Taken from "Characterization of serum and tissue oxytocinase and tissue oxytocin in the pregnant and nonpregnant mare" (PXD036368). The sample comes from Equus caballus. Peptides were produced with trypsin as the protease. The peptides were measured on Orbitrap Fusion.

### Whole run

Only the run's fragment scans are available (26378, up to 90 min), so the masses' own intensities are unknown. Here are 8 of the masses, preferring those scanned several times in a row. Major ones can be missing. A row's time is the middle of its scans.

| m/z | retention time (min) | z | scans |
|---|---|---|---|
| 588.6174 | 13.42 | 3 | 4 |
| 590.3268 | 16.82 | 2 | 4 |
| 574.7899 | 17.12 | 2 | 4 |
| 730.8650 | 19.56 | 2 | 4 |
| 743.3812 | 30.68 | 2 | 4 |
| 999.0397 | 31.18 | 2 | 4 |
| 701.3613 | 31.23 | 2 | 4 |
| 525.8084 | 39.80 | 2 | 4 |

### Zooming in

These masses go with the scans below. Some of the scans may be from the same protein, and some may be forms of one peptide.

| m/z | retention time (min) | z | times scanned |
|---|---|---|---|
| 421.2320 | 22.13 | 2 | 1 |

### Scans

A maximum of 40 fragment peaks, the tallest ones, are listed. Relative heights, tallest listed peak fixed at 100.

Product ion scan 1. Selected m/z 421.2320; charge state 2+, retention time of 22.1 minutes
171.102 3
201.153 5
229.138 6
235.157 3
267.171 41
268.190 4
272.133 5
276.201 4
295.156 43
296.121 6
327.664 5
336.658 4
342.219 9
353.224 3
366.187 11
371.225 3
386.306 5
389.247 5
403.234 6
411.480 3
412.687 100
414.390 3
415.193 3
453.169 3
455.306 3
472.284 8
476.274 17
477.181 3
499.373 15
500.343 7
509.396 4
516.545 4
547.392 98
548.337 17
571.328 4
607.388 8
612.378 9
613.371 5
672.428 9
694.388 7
Ions assigned: [(389.247, "y3 +ITR"), (476.274, "y4 +S"), (694.388, "y6 +FA"), (366.187, "b3 +FFA")]
Candidates:
- FFASITR [highly likely]
Protein: Lactase/phlorizin hydrolase (LCT, F7A389)

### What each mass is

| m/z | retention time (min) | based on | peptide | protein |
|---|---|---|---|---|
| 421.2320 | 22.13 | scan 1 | FFASITR | LCT |